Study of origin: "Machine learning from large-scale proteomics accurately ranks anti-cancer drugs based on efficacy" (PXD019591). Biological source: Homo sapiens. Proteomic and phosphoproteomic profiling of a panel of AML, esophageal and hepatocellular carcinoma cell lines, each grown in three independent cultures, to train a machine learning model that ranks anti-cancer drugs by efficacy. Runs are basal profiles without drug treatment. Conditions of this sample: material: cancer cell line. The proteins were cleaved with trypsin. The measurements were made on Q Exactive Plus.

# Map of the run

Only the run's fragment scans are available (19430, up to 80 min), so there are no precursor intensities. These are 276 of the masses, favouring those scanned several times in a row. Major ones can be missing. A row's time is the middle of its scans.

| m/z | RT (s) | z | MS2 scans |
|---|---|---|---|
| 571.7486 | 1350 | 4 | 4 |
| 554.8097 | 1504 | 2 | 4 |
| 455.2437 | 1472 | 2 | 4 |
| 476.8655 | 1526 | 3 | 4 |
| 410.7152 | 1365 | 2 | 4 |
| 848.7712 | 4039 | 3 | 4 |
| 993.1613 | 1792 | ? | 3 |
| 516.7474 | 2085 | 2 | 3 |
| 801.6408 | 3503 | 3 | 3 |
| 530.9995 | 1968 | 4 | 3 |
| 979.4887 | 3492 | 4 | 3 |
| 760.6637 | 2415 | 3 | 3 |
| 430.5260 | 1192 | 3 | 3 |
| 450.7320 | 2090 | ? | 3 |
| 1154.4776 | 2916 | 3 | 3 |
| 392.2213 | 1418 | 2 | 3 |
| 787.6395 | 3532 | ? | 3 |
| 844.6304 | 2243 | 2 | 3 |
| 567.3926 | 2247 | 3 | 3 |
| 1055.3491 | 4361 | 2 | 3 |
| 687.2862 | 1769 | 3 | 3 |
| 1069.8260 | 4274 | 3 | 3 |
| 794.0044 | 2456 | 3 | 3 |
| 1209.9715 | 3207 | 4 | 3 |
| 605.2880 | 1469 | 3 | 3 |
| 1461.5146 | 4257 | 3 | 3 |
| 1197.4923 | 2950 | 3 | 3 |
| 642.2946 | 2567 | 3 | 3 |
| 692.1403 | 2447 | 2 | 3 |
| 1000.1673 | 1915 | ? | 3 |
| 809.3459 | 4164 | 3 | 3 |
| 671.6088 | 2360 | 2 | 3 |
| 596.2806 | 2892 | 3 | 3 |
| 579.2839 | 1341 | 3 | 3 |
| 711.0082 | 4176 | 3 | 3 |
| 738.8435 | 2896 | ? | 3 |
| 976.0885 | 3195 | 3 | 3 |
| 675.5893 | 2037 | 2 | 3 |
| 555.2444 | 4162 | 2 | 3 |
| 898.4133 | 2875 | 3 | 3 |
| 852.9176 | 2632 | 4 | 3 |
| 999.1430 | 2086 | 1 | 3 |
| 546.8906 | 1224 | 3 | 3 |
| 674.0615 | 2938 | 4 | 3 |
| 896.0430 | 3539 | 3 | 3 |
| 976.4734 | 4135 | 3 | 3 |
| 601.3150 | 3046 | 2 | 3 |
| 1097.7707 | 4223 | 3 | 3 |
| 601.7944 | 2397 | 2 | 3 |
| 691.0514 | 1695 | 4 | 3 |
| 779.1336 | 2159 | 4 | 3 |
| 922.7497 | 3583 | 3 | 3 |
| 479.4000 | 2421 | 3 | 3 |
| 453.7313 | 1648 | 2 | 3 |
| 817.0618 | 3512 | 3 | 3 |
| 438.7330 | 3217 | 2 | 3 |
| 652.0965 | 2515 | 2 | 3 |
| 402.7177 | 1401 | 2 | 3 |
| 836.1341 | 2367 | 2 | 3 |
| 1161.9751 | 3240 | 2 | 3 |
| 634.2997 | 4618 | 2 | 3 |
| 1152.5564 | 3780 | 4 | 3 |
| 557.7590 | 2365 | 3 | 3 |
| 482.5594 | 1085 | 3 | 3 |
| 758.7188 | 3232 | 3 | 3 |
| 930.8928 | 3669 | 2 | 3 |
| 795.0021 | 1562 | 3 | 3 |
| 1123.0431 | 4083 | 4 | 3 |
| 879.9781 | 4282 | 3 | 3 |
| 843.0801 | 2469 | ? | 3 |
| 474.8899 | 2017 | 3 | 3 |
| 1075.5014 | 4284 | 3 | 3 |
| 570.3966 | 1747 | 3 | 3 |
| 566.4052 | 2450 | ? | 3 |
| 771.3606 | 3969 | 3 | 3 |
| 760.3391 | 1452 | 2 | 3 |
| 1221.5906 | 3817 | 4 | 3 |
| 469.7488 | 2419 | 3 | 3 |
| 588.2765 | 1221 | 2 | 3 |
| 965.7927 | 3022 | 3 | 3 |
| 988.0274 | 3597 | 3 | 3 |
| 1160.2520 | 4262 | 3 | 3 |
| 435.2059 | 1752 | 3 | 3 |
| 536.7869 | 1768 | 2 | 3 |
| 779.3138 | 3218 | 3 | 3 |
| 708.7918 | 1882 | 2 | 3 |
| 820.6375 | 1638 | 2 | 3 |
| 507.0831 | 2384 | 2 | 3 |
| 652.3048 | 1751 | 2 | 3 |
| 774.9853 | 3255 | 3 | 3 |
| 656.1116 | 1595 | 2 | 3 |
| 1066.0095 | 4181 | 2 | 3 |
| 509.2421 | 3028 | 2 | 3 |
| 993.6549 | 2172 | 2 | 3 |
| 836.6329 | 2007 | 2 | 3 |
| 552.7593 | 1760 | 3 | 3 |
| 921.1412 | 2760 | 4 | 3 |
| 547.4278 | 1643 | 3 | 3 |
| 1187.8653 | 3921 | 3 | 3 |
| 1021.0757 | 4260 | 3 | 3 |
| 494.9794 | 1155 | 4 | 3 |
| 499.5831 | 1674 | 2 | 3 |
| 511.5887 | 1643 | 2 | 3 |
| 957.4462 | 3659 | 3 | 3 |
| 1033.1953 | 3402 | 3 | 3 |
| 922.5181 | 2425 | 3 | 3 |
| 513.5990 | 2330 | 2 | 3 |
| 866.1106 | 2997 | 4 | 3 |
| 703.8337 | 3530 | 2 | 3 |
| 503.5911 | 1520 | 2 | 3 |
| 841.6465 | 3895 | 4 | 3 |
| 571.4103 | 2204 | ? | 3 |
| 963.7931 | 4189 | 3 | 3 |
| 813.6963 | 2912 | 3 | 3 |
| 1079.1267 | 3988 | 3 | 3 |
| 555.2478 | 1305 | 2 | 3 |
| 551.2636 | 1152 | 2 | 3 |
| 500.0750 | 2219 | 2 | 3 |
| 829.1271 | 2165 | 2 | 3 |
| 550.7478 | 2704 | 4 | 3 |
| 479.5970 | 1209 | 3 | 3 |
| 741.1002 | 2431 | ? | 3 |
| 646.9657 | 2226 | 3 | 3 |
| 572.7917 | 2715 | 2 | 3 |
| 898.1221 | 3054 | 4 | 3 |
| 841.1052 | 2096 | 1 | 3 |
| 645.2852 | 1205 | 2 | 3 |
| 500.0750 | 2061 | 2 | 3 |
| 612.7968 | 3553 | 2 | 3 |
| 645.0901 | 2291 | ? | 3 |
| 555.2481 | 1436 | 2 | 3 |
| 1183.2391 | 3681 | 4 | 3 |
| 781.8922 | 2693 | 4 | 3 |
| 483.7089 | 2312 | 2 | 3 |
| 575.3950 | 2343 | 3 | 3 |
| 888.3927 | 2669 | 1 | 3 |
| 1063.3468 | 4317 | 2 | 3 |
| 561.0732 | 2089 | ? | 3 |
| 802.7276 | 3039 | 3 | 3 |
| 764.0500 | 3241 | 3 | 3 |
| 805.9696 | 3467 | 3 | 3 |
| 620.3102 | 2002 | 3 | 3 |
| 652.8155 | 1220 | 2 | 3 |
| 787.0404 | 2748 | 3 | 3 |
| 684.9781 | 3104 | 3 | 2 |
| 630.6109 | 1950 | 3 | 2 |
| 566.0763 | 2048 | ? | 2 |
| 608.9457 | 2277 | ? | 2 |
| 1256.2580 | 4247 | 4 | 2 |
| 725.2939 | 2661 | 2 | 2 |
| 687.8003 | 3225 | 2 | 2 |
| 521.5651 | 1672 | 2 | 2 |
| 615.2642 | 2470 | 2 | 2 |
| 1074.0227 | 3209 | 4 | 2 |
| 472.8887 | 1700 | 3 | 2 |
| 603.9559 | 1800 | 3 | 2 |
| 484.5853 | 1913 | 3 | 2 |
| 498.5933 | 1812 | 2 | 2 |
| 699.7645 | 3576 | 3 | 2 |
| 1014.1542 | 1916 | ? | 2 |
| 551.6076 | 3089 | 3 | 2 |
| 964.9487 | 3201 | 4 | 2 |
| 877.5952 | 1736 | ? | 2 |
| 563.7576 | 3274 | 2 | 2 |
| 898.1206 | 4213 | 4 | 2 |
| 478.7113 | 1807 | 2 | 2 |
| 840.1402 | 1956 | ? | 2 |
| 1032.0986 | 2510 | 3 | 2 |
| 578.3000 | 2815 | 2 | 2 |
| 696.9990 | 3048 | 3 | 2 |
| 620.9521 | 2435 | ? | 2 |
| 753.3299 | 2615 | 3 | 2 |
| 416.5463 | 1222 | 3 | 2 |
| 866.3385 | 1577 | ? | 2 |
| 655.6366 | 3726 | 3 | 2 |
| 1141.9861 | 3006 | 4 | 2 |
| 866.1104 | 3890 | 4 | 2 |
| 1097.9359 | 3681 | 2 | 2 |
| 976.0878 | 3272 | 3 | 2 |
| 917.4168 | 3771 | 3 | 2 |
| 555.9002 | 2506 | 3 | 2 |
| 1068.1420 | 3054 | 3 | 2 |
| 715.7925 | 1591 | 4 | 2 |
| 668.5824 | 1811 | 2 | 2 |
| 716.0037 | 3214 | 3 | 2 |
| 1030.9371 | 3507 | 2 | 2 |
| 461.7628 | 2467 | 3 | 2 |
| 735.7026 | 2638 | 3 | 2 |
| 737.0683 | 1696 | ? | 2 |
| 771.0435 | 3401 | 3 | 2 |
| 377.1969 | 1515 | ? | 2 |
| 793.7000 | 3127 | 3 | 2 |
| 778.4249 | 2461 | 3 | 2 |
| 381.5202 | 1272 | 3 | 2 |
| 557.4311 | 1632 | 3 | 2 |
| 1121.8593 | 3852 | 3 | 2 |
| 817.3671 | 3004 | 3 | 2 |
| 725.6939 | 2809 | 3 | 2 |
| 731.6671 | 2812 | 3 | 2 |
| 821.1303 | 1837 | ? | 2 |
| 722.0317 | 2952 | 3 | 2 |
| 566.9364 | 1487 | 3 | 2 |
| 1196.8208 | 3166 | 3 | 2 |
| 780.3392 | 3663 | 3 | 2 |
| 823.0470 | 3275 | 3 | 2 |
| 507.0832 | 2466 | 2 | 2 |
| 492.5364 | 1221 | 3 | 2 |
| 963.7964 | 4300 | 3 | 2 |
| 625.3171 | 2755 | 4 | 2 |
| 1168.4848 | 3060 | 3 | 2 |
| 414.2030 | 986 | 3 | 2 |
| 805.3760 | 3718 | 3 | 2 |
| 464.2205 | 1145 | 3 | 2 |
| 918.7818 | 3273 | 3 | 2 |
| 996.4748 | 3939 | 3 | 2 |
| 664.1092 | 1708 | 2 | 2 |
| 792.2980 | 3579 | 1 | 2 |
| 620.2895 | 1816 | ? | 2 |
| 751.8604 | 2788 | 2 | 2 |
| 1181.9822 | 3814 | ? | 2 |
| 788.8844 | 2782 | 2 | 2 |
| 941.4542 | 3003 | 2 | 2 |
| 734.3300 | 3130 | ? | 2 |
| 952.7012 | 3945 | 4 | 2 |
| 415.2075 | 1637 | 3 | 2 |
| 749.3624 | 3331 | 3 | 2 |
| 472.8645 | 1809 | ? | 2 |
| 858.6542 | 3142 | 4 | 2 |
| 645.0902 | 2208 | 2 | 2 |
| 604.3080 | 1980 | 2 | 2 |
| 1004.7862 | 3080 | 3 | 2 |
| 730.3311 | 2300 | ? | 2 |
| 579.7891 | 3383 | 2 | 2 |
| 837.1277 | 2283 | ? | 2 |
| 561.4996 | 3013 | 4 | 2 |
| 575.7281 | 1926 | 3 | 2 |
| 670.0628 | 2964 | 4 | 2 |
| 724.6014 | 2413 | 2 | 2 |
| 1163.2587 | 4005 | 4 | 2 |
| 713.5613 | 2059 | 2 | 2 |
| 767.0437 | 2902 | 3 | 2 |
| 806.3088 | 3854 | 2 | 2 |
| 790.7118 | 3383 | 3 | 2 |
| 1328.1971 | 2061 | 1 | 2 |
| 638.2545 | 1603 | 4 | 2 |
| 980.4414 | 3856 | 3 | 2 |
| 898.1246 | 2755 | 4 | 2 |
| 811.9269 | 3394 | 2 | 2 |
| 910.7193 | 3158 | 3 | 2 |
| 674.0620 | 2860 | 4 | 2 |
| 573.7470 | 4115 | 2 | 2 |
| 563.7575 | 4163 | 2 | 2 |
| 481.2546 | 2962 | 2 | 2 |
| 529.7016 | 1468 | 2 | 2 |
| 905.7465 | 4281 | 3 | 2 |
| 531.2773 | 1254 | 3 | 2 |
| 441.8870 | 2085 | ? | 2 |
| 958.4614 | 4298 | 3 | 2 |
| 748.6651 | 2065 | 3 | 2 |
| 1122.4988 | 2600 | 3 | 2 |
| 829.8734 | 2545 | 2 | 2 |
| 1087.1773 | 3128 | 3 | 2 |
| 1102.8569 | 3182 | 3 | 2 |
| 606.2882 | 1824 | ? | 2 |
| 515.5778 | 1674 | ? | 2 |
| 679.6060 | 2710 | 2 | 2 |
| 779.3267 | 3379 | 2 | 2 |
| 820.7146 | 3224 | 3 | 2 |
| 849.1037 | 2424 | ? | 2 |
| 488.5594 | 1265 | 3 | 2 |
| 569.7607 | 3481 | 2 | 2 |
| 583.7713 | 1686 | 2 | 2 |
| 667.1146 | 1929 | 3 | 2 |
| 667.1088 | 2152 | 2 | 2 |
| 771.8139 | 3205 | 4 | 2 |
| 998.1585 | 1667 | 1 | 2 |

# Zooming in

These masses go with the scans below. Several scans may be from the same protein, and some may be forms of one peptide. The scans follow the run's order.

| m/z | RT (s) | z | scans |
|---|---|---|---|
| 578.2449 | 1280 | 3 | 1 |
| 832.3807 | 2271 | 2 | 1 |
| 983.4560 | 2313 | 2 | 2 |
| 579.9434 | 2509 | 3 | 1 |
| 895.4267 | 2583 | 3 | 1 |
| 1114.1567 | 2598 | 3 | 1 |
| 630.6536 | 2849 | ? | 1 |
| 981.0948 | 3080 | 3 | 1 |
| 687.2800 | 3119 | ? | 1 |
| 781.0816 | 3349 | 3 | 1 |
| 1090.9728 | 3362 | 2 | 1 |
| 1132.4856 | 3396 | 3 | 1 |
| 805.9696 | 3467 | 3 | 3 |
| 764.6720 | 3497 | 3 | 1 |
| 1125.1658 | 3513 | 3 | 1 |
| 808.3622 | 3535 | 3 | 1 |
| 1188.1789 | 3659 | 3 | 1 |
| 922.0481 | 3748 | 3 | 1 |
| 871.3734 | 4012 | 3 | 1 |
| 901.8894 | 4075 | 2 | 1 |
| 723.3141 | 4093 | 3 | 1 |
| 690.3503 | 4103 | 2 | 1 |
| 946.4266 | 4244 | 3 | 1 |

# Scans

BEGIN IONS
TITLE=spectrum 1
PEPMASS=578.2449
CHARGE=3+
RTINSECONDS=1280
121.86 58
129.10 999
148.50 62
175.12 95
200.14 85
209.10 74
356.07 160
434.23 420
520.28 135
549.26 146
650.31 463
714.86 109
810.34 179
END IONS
Potential peptides:
1. AKPPSSS[+79.9663]STC[+57.0215]TDSATR: very weak
2. AKPPS[+79.9663]SSSTC[+57.0215]TDSATR: very weak
3. AKPPSS[+79.9663]SSTC[+57.0215]TDSATR: very weak
4. AKPPSSSS[+79.9663]TC[+57.0215]TDSATR: very weak
Fragment assignments for the first candidate: y(1) = 175.12, b(2) = 200.14, y(4) = 434.23, y(5) = 549.26, y(6) = 650.31, y(7) = 810.34

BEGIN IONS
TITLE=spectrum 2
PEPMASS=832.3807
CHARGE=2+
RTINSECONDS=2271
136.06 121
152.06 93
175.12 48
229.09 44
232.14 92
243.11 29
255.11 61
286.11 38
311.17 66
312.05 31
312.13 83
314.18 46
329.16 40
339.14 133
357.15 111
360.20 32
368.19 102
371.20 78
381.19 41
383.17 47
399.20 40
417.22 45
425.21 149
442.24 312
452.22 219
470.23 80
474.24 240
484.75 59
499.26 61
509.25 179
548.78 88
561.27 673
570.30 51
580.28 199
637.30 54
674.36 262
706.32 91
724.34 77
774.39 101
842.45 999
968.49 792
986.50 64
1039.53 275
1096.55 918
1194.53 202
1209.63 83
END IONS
Potential peptides:
1. AGGGGGLGAGS[+79.9663]PALSGGQGR: very strong
Fragment assignments: y(1) = 175.12, int. GGGG = 229.09, y(2) = 232.14, b(4) = 243.11, a(6) = 329.16, b(6)-18 = 339.14, b(6) = 357.15, y(3) = 360.20, y(4) = 417.22, a(7) = 442.24, b(7)-18 = 452.22, b(7) = 470.23, y(5) = 474.24, y(11)-98^2+ = 484.75, b(8)-18 = 509.25, y(13)-98^2+ = 548.78, y(6) = 561.27, b(9)-18 = 580.28, b(10)-18 = 637.30, y(7) = 674.36, b(11)-98 = 724.34, y(9) = 842.45, y(11)-98 = 968.49, y(12)-98 = 1039.53, y(13)-98 = 1096.55, y(13) = 1194.53, y(14)-98 = 1209.63

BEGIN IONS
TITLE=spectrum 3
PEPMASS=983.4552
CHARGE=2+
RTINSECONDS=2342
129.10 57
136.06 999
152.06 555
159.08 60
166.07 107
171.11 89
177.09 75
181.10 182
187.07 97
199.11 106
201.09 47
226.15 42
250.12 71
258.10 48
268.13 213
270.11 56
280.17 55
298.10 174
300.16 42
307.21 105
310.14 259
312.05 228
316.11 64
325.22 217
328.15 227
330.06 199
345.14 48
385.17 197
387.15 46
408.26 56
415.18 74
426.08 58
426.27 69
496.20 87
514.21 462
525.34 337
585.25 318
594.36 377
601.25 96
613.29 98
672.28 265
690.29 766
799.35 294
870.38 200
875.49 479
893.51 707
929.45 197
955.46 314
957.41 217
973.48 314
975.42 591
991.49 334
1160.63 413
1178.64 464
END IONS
Potential peptides:
1. KPVTVS[+79.9663]PTTPTSPTEGEAS: strong
Fragment assignments: y(2)-18 = 159.08, int. PT-28 = 171.11, y(2) = 177.09, int. PT-18 = 181.10, int. EG = 187.07, int. PT = 199.11, int. EA = 201.09, b(2) = 226.15, int. EGE-18 = 298.10, int. PTT = 300.16, b(3)-18 = 307.21, int. PTE-18 = 310.14, int. EGE = 316.11, b(3) = 325.22, int. PTE = 328.15, y(4)-18 = 345.14, int. PTEG = 385.17, int. EGEA = 387.15, b(4)-18 = 408.26, int. SPTE = 415.18, b(4) = 426.27, int. PTEGE = 514.21, b(5) = 525.34, int. PTEGEA = 585.25, b(6)-98 = 594.36, int. PTSPTE = 613.29, y(7)-18 = 672.28, y(7) = 690.29, b(9)-98 = 893.51, y(10)-18 = 957.41, b(9)-18 = 973.48, y(10) = 975.42, b(9) = 991.49, b(12)-98 = 1178.64

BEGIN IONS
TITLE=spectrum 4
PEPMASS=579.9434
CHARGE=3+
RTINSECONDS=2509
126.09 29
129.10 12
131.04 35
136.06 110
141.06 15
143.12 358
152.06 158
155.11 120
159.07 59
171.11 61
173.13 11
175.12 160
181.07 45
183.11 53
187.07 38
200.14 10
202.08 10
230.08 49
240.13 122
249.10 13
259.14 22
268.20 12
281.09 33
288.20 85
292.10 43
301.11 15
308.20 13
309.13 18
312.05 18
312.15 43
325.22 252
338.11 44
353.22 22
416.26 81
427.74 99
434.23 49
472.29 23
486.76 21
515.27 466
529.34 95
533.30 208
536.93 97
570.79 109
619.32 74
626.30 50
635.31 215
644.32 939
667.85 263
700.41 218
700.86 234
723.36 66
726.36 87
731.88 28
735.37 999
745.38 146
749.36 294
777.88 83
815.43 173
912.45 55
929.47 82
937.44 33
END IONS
Potential peptides:
1. GIS[+79.9663]LEEGARPDVSATR: very strong
Fragment assignments: a(2) = 143.12, b(2) = 171.11, y(1) = 175.12, int. EG = 187.07, b(3)-98 = 240.13, y(2)-17 = 259.14, int. IS[+79.9663] = 281.09, int. PDV = 312.15, b(3) = 338.11, b(4)-98 = 353.22, y(4) = 434.23, y(9)^2+ = 486.76, y(10)^2+ = 515.27, y(5) = 533.30, y(11)-18^2+ = 570.79, y(12)-18^2+ = 635.31, y(12)^2+ = 644.32, y(13)^2+ = 700.86, y(14)-98^2+ = 735.37, y(7) = 745.38

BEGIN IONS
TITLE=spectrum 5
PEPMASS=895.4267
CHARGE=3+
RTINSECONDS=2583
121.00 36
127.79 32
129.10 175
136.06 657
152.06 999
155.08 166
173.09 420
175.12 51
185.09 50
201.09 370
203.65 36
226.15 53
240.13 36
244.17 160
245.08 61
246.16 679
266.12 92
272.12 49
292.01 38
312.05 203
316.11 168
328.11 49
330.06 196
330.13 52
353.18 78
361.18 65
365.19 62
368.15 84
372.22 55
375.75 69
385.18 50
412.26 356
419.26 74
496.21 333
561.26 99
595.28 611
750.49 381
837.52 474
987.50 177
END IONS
Potential peptides:
1. TEHQVPSSVSS[+79.9663]PDDAMVSPLKPAPK: weak
2. TEHQVPSSVS[+79.9663]SPDDAMVSPLKPAPK: very weak
3. TEHQVPS[+79.9663]SVSSPDDAMVSPLKPAPK: very weak
4. TEHQVPSS[+79.9663]VSSPDDAMVSPLKPAPK: very weak
Fragment assignments for the first candidate: y(1)-18 = 129.10, y(2)-18 = 226.15, y(2) = 244.17, int. PSS = 272.12, int. PDD = 328.11, int. HQV = 365.19, b(3) = 368.15, y(7)^2+ = 375.75, y(4) = 412.26, y(8)^2+ = 419.26, b(4) = 496.21, b(11)-98^2+ = 561.26, b(5) = 595.28, y(7) = 750.49, y(8) = 837.52

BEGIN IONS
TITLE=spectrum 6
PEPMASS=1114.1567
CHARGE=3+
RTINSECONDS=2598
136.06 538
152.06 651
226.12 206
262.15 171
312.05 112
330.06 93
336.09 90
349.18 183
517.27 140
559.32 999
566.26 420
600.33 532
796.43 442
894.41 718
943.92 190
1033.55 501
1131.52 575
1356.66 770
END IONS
Potential peptides:
1. KASVVDPSTESSPAPQEGSEQPAS[+79.9663]PAS[+79.9663]PLSSR: weak
Fragment assignments: int. PQ = 226.12, y(2) = 262.15, int. PAS[+79.9663] = 336.09, y(3) = 349.18, y(5) = 559.32, y(11)-98^2+ = 566.26, b(6) = 600.33, y(8)-98 = 796.43, y(8) = 894.41, y(18)-98^2+ = 943.92, y(11)-98 = 1131.52, b(14) = 1356.66

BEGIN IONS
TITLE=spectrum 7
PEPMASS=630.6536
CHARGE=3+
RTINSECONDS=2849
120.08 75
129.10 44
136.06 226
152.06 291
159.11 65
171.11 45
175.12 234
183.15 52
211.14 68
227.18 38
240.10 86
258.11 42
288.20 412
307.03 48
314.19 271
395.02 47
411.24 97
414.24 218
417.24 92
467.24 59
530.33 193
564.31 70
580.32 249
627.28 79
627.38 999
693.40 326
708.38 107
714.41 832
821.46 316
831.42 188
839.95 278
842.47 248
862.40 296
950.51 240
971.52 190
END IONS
Potential peptides:
1. LGSRPS[+79.9663]LQEQSPLELR: strong
2. LGS[+79.9663]RPSLQEQSPLELR: very weak
Fragment assignments for the first candidate: b(2) = 171.11, y(1) = 175.12, int. PL-28 = 183.15, int. PL = 211.14, int. QE-18 = 240.10, int. QE = 258.11, y(2) = 288.20, y(5)^2+ = 314.19, b(8)-98^2+ = 411.24, b(4) = 414.24, y(3) = 417.24, y(4) = 530.33, b(6)-98 = 580.32, y(5) = 627.38, b(7)-98 = 693.40, y(6) = 714.41, b(8)-98 = 821.46, y(15)-98^2+ = 839.95, y(7) = 842.47, b(9)-98 = 950.51, y(8) = 971.52

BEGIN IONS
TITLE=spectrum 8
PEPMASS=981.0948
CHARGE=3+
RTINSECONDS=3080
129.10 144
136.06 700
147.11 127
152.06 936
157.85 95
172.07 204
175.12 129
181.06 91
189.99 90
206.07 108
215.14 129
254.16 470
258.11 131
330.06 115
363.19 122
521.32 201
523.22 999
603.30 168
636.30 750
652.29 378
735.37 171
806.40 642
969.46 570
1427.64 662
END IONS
Potential peptides:
1. RPVS[+79.9663]VS[+79.9663]PSSSQEISENQYAVIC[+57.0215]SEK: weak
2. RPVS[+79.9663]VSPS[+79.9663]SSQEISENQYAVIC[+57.0215]SEK: very weak
3. RPVS[+79.9663]VSPSSS[+79.9663]QEISENQYAVIC[+57.0215]SEK: very weak
4. RPVS[+79.9663]VSPSS[+79.9663]SQEISENQYAVIC[+57.0215]SEK: very weak
Fragment assignments for the first candidate: y(1)-18 = 129.10, y(1) = 147.11, b(2) = 254.16, int. QE = 258.11, y(3) = 363.19, b(5)-98 = 521.32, y(4) = 523.22, y(5) = 636.30, b(12)-98^2+ = 652.29, y(6) = 735.37, y(7) = 806.40, y(8) = 969.46, y(12) = 1427.64

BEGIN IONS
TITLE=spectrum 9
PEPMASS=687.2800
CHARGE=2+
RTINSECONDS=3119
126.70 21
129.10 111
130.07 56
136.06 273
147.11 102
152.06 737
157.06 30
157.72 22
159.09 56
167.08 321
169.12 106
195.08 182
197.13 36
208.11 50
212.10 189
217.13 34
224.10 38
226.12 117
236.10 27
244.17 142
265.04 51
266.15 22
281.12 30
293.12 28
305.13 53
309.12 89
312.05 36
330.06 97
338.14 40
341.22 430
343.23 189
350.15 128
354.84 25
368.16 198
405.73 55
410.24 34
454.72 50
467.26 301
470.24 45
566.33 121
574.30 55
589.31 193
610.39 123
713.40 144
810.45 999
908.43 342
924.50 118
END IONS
Potential peptides:
1. SS[+79.9663]PNPFVGS[+79.9663]PPK: strong
2. S[+79.9663]SPNPFVGS[+79.9663]PPK: very weak
Fragment assignments for the first candidate: y(1)-18 = 129.10, y(1) = 147.11, b(2)-98 = 157.06, int. PN = 212.10, y(2) = 244.17, y(3) = 341.22, b(4)-98 = 368.16, y(8)-98^2+ = 405.73, y(4)-98 = 410.24, y(8)^2+ = 454.72, y(5)-98 = 467.26, y(6)-98 = 566.33, y(7)-98 = 713.40, y(8)-98 = 810.45, y(8) = 908.43, y(9)-98 = 924.50

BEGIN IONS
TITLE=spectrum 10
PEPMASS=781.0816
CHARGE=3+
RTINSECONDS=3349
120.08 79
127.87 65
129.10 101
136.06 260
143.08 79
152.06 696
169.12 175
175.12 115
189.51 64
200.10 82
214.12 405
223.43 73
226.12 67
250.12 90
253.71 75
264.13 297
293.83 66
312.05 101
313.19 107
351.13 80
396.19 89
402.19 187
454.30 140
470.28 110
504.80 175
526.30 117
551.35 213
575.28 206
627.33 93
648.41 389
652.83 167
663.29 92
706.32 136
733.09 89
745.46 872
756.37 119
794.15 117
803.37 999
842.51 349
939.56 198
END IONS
Potential peptides:
1. AAALQALQAQAPTS[+79.9663]PPPPPPPLK: strong
2. AAALQALQAQAPT[+79.9663]SPPPPPPPLK: very weak
Fragment assignments for the first candidate: y(1)-18 = 129.10, b(2) = 143.08, int. QA = 200.10, b(3) = 214.12, int. ALQ = 313.19, y(4) = 454.30, y(9)^2+ = 470.28, y(10)-98^2+ = 504.80, b(6) = 526.30, y(5) = 551.35, y(6) = 648.41, y(12)^2+ = 652.83, y(7) = 745.46, y(8) = 842.51, y(9) = 939.56

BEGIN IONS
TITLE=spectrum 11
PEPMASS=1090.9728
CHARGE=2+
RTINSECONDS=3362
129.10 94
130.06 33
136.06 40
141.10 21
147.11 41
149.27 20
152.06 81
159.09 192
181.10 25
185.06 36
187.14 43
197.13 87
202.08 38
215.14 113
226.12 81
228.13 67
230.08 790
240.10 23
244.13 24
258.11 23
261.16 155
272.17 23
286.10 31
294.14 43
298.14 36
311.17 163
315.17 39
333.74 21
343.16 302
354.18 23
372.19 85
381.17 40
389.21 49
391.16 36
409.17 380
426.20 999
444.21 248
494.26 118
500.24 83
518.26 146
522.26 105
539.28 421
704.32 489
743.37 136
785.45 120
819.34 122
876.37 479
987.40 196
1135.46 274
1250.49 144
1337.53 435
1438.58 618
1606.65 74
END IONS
Potential peptides:
1. DNLTLWTSDMQGDGEEQNK: very strong
Fragment assignments: y(1)-18 = 129.10, y(1) = 147.11, immonium W = 159.09, int. LT-28 = 187.14, int. LT-18 = 197.13, a(2) = 202.08, int. LT = 215.14, int. NL = 228.13, b(2) = 230.08, int. EQ-18 = 240.10, y(2)-17 = 244.13, int. EQ = 258.11, y(2) = 261.16, a(3) = 315.17, b(3) = 343.16, y(3)-17 = 372.19, y(3) = 389.21, b(4)-18 = 426.20, b(4) = 444.21, y(4)-18 = 500.24, y(4) = 518.26, b(5)-18 = 539.28, y(6) = 704.32, b(6) = 743.37, y(7) = 819.34, y(8) = 876.37, y(9)-17 = 987.40, y(10) = 1135.46, y(11) = 1250.49, y(12) = 1337.53, y(13) = 1438.58, y(14)-18 = 1606.65

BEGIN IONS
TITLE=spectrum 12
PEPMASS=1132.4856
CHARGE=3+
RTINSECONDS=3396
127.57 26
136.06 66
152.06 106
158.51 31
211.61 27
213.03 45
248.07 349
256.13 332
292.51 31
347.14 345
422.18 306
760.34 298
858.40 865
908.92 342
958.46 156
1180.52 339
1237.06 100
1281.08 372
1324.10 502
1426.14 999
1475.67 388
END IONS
Potential peptides:
1. SC[+57.0215]VVGFSSLS[+79.9663]SC[+57.0215]EVTPVGSPRPGTSGWDSC[+57.0215]R: very weak
2. SC[+57.0215]VVGFSSLSS[+79.9663]C[+57.0215]EVTPVGSPRPGTSGWDSC[+57.0215]R: very weak
3. SC[+57.0215]VVGFSS[+79.9663]LSSC[+57.0215]EVTPVGSPRPGTSGWDSC[+57.0215]R: very weak
Fragment assignments for the first candidate: b(2) = 248.07, int. PGT = 256.13, b(3) = 347.14, y(3) = 422.18, y(14)^2+ = 760.34, y(16)^2+ = 858.40, y(17)^2+ = 908.92, y(18)^2+ = 958.46, y(24)-98^2+ = 1281.08

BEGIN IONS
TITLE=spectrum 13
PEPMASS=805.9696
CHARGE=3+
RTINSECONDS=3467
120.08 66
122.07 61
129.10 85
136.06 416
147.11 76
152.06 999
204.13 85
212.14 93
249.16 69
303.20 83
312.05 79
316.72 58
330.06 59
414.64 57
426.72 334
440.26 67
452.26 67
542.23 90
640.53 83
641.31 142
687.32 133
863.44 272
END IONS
Potential peptides: no confident match

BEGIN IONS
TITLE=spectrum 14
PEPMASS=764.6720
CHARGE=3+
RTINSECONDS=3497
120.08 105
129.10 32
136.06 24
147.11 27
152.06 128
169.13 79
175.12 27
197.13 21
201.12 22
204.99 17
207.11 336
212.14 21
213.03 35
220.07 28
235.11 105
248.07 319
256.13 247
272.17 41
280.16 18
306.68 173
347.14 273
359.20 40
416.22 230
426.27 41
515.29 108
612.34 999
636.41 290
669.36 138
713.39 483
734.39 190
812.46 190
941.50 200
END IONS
Potential peptides:
1. SC[+57.0215]VVGFSSLS[+79.9663]SC[+57.0215]EVTPVGSPR: very weak
2. SC[+57.0215]VVGFSS[+79.9663]LSSC[+57.0215]EVTPVGSPR: very weak
3. SC[+57.0215]VVGFS[+79.9663]SLSSC[+57.0215]EVTPVGSPR: very weak
4. SC[+57.0215]VVGFSSLSS[+79.9663]C[+57.0215]EVTPVGSPR: very weak
Fragment assignments for the first candidate: immonium F = 120.08, int. PV-28 = 169.13, y(1) = 175.12, int. PV = 197.13, int. SL = 201.12, int. FS-28 = 207.11, a(2) = 220.07, int. FS = 235.11, b(2) = 248.07, y(2) = 272.17, y(6)^2+ = 306.68, b(3) = 347.14, y(3) = 359.20, y(4) = 416.22, y(5) = 515.29, y(6) = 612.34, y(7) = 713.39, y(8) = 812.46, y(9) = 941.50

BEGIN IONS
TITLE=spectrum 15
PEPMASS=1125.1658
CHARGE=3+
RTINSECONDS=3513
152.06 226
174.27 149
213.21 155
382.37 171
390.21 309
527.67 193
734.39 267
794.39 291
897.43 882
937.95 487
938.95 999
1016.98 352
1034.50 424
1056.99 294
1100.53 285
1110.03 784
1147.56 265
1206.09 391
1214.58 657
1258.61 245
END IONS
Potential peptides:
1. TATNDEESPLSVSS[+79.9663]PEGTGTWLHYTSGVGTGR: very weak
2. TATNDEES[+79.9663]PLSVSSPEGTGTWLHYTSGVGTGR: very weak
3. TATNDEESPLSVSSPEGTGT[+79.9663]WLHYTSGVGTGR: very weak
4. TATNDEESPLSVS[+79.9663]SPEGTGTWLHYTSGVGTGR: very weak
Fragment assignments for the first candidate: y(4) = 390.21, y(8) = 734.39, y(9) = 897.43, y(10) = 1034.50, y(24)-98^2+ = 1214.58

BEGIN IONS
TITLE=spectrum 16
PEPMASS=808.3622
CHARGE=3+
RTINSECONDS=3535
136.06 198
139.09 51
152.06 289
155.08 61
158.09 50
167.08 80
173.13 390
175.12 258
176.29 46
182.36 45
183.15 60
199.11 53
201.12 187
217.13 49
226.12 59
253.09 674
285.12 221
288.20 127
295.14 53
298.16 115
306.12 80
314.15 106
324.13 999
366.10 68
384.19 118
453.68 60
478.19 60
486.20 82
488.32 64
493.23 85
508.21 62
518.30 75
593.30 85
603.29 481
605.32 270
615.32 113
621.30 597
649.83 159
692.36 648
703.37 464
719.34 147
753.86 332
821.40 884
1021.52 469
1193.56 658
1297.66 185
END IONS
Potential peptides:
1. DHAPSIPTS[+79.9663]PFGDSLESSTELR: very strong
Fragment assignments: y(1)-17 = 158.09, int. SI-28 = 173.13, y(1) = 175.12, int. PT = 199.11, int. SI = 201.12, b(2) = 253.09, y(2) = 288.20, b(3)-18 = 306.12, b(3) = 324.13, int. PTS[+79.9663] = 366.10, b(10)-98^2+ = 493.23, b(5) = 508.21, y(4) = 518.30, b(6)-18 = 603.29, y(5) = 605.32, b(6) = 621.30, y(6) = 692.36, y(13)^2+ = 719.34, y(14)-98^2+ = 753.86, y(7) = 821.40, y(9) = 1021.52, y(11) = 1193.56

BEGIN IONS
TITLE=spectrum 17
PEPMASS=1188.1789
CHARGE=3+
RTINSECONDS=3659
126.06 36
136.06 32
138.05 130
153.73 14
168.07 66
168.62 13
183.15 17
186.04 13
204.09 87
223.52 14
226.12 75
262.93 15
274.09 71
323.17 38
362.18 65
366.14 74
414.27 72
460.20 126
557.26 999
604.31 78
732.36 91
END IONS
Potential peptides:
1. [-17.0265]-QLHLEGAS[+79.9663]LELSDDDTESKTSDVNETQPPQSE: very weak
2. [-17.0265]-QLHLEGASLELSDDDTESKTS[+79.9663]DVNETQPPQSE: very weak
3. [-17.0265]-QLHLEGASLELSDDDTES[+79.9663]KTSDVNETQPPQSE: very weak
4. [-17.0265]-QLHLEGASLELS[+79.9663]DDDTESKTSDVNETQPPQSE: very weak
Fragment assignments for the first candidate: int. QP = 226.12, int. QPP = 323.17, b(3) = 362.18, y(4) = 460.20, y(5) = 557.26, b(5) = 604.31, b(7) = 732.36

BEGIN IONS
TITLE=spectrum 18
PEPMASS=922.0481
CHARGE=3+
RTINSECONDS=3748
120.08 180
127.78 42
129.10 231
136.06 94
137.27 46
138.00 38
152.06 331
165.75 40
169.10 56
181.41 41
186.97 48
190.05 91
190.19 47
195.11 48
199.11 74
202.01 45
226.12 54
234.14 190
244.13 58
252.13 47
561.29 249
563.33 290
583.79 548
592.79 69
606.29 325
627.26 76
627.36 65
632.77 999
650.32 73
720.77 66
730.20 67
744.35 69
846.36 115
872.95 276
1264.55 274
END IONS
Potential peptides:
1. SGVDQMDLFGDM[+15.9949]STPPDLNS[+79.9663]PTESK: moderate
2. SGVDQM[+15.9949]DLFGDMSTPPDLNS[+79.9663]PTESK: very weak
Fragment assignments for the first candidate: immonium F = 120.08, y(1)-18 = 129.10, int. PP = 195.11, int. TP = 199.11, b(3)-18 = 226.12, y(2) = 234.14, b(3) = 244.13, y(5) = 561.29, y(11)-98^2+ = 583.79, y(11)^2+ = 632.77, y(7)-98 = 744.35, b(8) = 846.36, y(11) = 1264.55

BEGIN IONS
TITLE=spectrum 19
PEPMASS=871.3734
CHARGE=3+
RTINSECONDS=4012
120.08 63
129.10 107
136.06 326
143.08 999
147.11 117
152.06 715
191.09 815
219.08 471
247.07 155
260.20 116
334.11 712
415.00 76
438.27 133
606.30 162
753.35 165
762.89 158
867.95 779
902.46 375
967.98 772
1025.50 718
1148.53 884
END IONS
Potential peptides:
1. SMDMDMS[+79.9663]PLRPQNYLFGC[+57.0215]ELK: very strong
Fragment assignments: immonium F = 120.08, y(1)-18 = 129.10, y(1) = 147.11, a(2) = 191.09, b(2) = 219.08, int. MD = 247.07, y(2) = 260.20, b(3) = 334.11, y(5) = 606.30, y(6) = 753.35, y(12)^2+ = 762.89, y(14)^2+ = 867.95, y(15)-98^2+ = 902.46, y(16)-98^2+ = 967.98, y(17)-98^2+ = 1025.50, y(19)-98^2+ = 1148.53

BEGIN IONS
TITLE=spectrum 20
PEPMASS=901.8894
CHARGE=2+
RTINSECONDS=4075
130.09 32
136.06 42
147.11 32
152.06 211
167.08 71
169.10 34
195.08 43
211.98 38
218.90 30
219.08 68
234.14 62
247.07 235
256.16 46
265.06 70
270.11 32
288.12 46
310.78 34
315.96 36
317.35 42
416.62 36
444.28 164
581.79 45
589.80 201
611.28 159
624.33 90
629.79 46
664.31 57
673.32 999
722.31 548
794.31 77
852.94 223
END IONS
Potential peptides:
1. DMLPS[+79.9663]PEQTLS[+79.9663]PLSK: strong
Fragment assignments: y(1)-17 = 130.09, y(1) = 147.11, a(2) = 219.08, y(2) = 234.14, b(2) = 247.07, int. PS[+79.9663] = 265.06, y(4) = 444.28, y(5) = 611.28, y(12)-98^2+ = 673.32, y(12)^2+ = 722.31

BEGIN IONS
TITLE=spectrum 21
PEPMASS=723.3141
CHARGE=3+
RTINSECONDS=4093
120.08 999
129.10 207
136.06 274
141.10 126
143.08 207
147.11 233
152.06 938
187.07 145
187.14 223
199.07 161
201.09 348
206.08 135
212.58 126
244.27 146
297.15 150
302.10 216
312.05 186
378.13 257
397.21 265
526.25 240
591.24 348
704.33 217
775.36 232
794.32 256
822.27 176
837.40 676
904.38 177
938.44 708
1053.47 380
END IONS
Potential peptides:
1. AAFDDAIAELDTLS[+79.9663]EESYK: very strong
Fragment assignments: immonium F = 120.08, y(1)-18 = 129.10, b(2) = 143.08, y(1) = 147.11, int. DA = 187.07, int. AE = 201.09, int. DDA = 302.10, int. FDD = 378.13, y(3) = 397.21, y(4) = 526.25, b(6) = 591.24, b(7) = 704.33, b(8) = 775.36, y(7)-98 = 837.40, y(8)-98 = 938.44, y(9)-98 = 1053.47

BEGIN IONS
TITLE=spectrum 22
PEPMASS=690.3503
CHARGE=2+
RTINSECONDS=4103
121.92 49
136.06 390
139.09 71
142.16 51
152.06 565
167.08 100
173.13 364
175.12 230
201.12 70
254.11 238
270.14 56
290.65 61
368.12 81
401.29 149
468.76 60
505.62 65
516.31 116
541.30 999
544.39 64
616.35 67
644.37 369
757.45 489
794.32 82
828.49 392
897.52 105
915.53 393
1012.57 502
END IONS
Potential peptides:
1. SIS[+79.9663]PSALQDLLR: very strong
Fragment assignments: a(2) = 173.13, y(1) = 175.12, b(2) = 201.12, b(3)-98 = 270.14, b(3) = 368.12, y(3) = 401.29, y(4) = 516.31, y(10)-98^2+ = 541.30, y(5) = 644.37, y(6) = 757.45, y(7) = 828.49, y(8)-18 = 897.52, y(8) = 915.53, y(9) = 1012.57

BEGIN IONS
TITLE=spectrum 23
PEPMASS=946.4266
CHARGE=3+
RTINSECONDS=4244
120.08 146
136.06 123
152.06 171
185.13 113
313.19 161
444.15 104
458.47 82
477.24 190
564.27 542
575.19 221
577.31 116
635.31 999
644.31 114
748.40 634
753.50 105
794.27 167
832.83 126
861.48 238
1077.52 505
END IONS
Potential peptides:
1. IAQPSM[+15.9949]TAS[+79.9663]PQTEEFFDLIASSQSR: moderate
2. IAQPSM[+15.9949]TASPQT[+79.9663]EEFFDLIASSQSR: very weak
3. IAQPSM[+15.9949]T[+79.9663]ASPQTEEFFDLIASSQSR: very weak
Fragment assignments for the first candidate: immonium F = 120.08, b(2) = 185.13, b(3) = 313.19, y(4) = 477.24, y(5) = 564.27, y(6) = 635.31, b(6) = 644.31, y(7) = 748.40, y(8) = 861.48

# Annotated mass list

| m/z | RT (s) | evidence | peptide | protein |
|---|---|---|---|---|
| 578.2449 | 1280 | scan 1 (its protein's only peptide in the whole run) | AKPPSSS[+79.9663]STC[+57.0215]TDSATR (site uncertain) | DTNBP1 (rests on one peptide) |
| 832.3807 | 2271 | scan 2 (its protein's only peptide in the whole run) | AGGGGGLGAGS[+79.9663]PALSGGQGR | RAB12 (rests on one peptide) |
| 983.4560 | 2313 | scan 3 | KPVTVS[+79.9663]PTTPTSPTEGEAS | DYNC1LI1 |
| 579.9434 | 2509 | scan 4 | GIS[+79.9663]LEEGARPDVSATR | XIRP1 |
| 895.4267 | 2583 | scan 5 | TEHQVPSSVSS[+79.9663]PDDAMVSPLKPAPK (site uncertain) | COBLL1 |
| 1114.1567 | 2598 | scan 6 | KASVVDPSTESSPAPQEGSEQPAS[+79.9663]PAS[+79.9663]PLSSR (uncertain) | TBC1D9B, if the peptide is right |
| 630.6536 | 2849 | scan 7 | LGSRPS[+79.9663]LQEQSPLELR (site uncertain) | XIRP1 |
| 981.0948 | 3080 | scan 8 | RPVS[+79.9663]VS[+79.9663]PSSSQEISENQYAVIC[+57.0215]SEK (only a guess) | STXBP5, if the peptide is right |
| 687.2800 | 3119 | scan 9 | SS[+79.9663]PNPFVGS[+79.9663]PPK (site uncertain) | DAB2 |
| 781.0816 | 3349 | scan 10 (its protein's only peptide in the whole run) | AAALQALQAQAPTS[+79.9663]PPPPPPPLK (site uncertain) | ZNF579 (rests on one peptide) |
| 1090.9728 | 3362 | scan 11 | DNLTLWTSDMQGDGEEQNK | YWHAE |
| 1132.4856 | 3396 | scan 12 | SC[+57.0215]VVGFSSLS[+79.9663]SC[+57.0215]EVTPVGSPRPGTSGWDSC[+57.0215]R (site uncertain) | KRT80 (or a close relative), a contaminant |
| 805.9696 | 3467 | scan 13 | unknown | - |
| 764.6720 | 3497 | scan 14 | SC[+57.0215]VVGFSSLS[+79.9663]SC[+57.0215]EVTPVGSPR (site uncertain) | KRT80 (or a close relative), a contaminant |
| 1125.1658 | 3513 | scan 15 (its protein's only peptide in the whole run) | TATNDEESPLSVSS[+79.9663]PEGTGTWLHYTSGVGTGR (only a guess) | PPIP5K2, if the peptide is right (rests on one peptide) |
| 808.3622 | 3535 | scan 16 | DHAPSIPTS[+79.9663]PFGDSLESSTELR | MTCL1 |
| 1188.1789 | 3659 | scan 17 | [-17.0265]-QLHLEGAS[+79.9663]LELSDDDTESKTSDVNETQPPQSE (only a guess) | MYH10, if the peptide is right |
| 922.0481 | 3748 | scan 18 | SGVDQMDLFGDM[+15.9949]STPPDLNS[+79.9663]PTESK (site uncertain) | DAB2 |
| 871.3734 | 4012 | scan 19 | SMDMDMS[+79.9663]PLRPQNYLFGC[+57.0215]ELK | NPM1 |
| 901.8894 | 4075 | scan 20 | DMLPS[+79.9663]PEQTLS[+79.9663]PLSK | COBLL1 |
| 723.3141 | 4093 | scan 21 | AAFDDAIAELDTLS[+79.9663]EESYK | YWHAE |
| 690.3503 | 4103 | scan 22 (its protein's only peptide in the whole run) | SIS[+79.9663]PSALQDLLR | CREBBP (rests on one peptide) |
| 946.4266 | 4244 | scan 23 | IAQPSM[+15.9949]TAS[+79.9663]PQTEEFFDLIASSQSR (site uncertain) | GPSM1 |

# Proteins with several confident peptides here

- Scans 4 and 7: 2 peptides of Xin actin-binding repeat-containing protein 1 (XIRP1, Q702N8). These scans cover residues 203-218 and 293-308 of its 1843 residues.
- Scans 5 and 20: 2 peptides of Cordon-bleu protein-like 1 (COBLL1, Q53SF7). These scans cover residues 804-828 and 907-921 of its 1128 residues.
- Scans 9 and 18: 2 peptides of Disabled homolog 2 (DAB2, P98082). These scans cover residues 208-232 and 393-404 of its 770 residues.
- Scans 11 and 21: 2 peptides of 14-3-3 protein epsilon (YWHAE, P62258). These scans cover residues 197-215 and 226-244 of its 255 residues.
- Scans 12 and 14: 2 peptides of Keratin, type II cytoskeletal 80 (KRT80, Q6KB66), a common contaminant. These scans cover residues 5-35 of its 452 residues.